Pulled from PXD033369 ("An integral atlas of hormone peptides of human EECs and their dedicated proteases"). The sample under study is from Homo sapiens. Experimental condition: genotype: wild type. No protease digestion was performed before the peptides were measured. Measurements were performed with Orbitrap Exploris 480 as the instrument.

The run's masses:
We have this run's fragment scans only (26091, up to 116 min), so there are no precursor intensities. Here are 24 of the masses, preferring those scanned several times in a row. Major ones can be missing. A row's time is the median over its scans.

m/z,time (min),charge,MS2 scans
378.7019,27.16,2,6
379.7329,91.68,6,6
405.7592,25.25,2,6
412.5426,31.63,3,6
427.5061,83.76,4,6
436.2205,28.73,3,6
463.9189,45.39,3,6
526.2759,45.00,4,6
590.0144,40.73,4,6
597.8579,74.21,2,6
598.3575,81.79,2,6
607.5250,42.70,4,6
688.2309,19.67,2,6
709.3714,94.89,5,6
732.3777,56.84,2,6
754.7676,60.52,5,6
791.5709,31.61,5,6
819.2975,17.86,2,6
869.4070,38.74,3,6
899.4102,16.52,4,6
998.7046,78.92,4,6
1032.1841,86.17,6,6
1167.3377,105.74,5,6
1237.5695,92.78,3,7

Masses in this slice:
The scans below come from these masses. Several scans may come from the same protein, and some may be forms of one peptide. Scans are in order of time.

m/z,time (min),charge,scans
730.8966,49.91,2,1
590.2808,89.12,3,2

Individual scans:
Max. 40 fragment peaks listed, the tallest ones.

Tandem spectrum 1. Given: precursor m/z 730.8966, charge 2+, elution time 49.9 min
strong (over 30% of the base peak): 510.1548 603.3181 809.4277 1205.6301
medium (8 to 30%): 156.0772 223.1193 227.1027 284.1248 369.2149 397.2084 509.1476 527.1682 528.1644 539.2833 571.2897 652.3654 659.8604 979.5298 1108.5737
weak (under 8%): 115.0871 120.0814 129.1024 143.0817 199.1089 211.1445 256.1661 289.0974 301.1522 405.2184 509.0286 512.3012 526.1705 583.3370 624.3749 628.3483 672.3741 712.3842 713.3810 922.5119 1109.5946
Peak annotations:
m/z 156.0772: y1 +H
m/z 583.3370: y5
m/z 809.4277: y7 +PE
m/z 405.2184: y7++
m/z 922.5119: y8 +L
m/z 979.5298: y9 +G
m/z 1108.5737: y10 +E
m/z 1205.6301: y11 +P
m/z 603.3181: y11++
m/z 659.8604: y12++ +L
m/z 143.0817: b2 +AA
m/z 256.1661: b3 +L
m/z 539.2833: b6 +PEG
m/z 652.3654: b7 +L
m/z 115.0871: a2
m/z 624.3749: a7
m/z 199.1089: internal PE-CO
m/z 211.1445: internal LP
m/z 227.1027: internal PE
m/z 284.1248: internal PEG
m/z 397.2084: internal LPEG
Putative peptide: AALPEGLPEASRLH (99%)
Protein: Growth/differentiation factor 15 (GDF15, Q99988)

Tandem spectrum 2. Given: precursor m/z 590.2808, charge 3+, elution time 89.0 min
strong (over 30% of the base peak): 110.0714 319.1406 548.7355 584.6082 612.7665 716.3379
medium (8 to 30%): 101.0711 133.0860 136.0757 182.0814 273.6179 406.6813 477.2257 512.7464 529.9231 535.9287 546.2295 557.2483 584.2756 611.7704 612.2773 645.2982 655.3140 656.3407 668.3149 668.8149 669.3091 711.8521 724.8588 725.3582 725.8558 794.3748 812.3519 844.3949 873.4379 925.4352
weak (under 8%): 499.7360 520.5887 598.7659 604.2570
Peak annotations: nothing assigned
Putative peptide: no reliable match

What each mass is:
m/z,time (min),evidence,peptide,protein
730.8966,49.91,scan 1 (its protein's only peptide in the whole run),AALPEGLPEASRLH,GDF15 (rests on one peptide)
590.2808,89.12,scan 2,unknown,-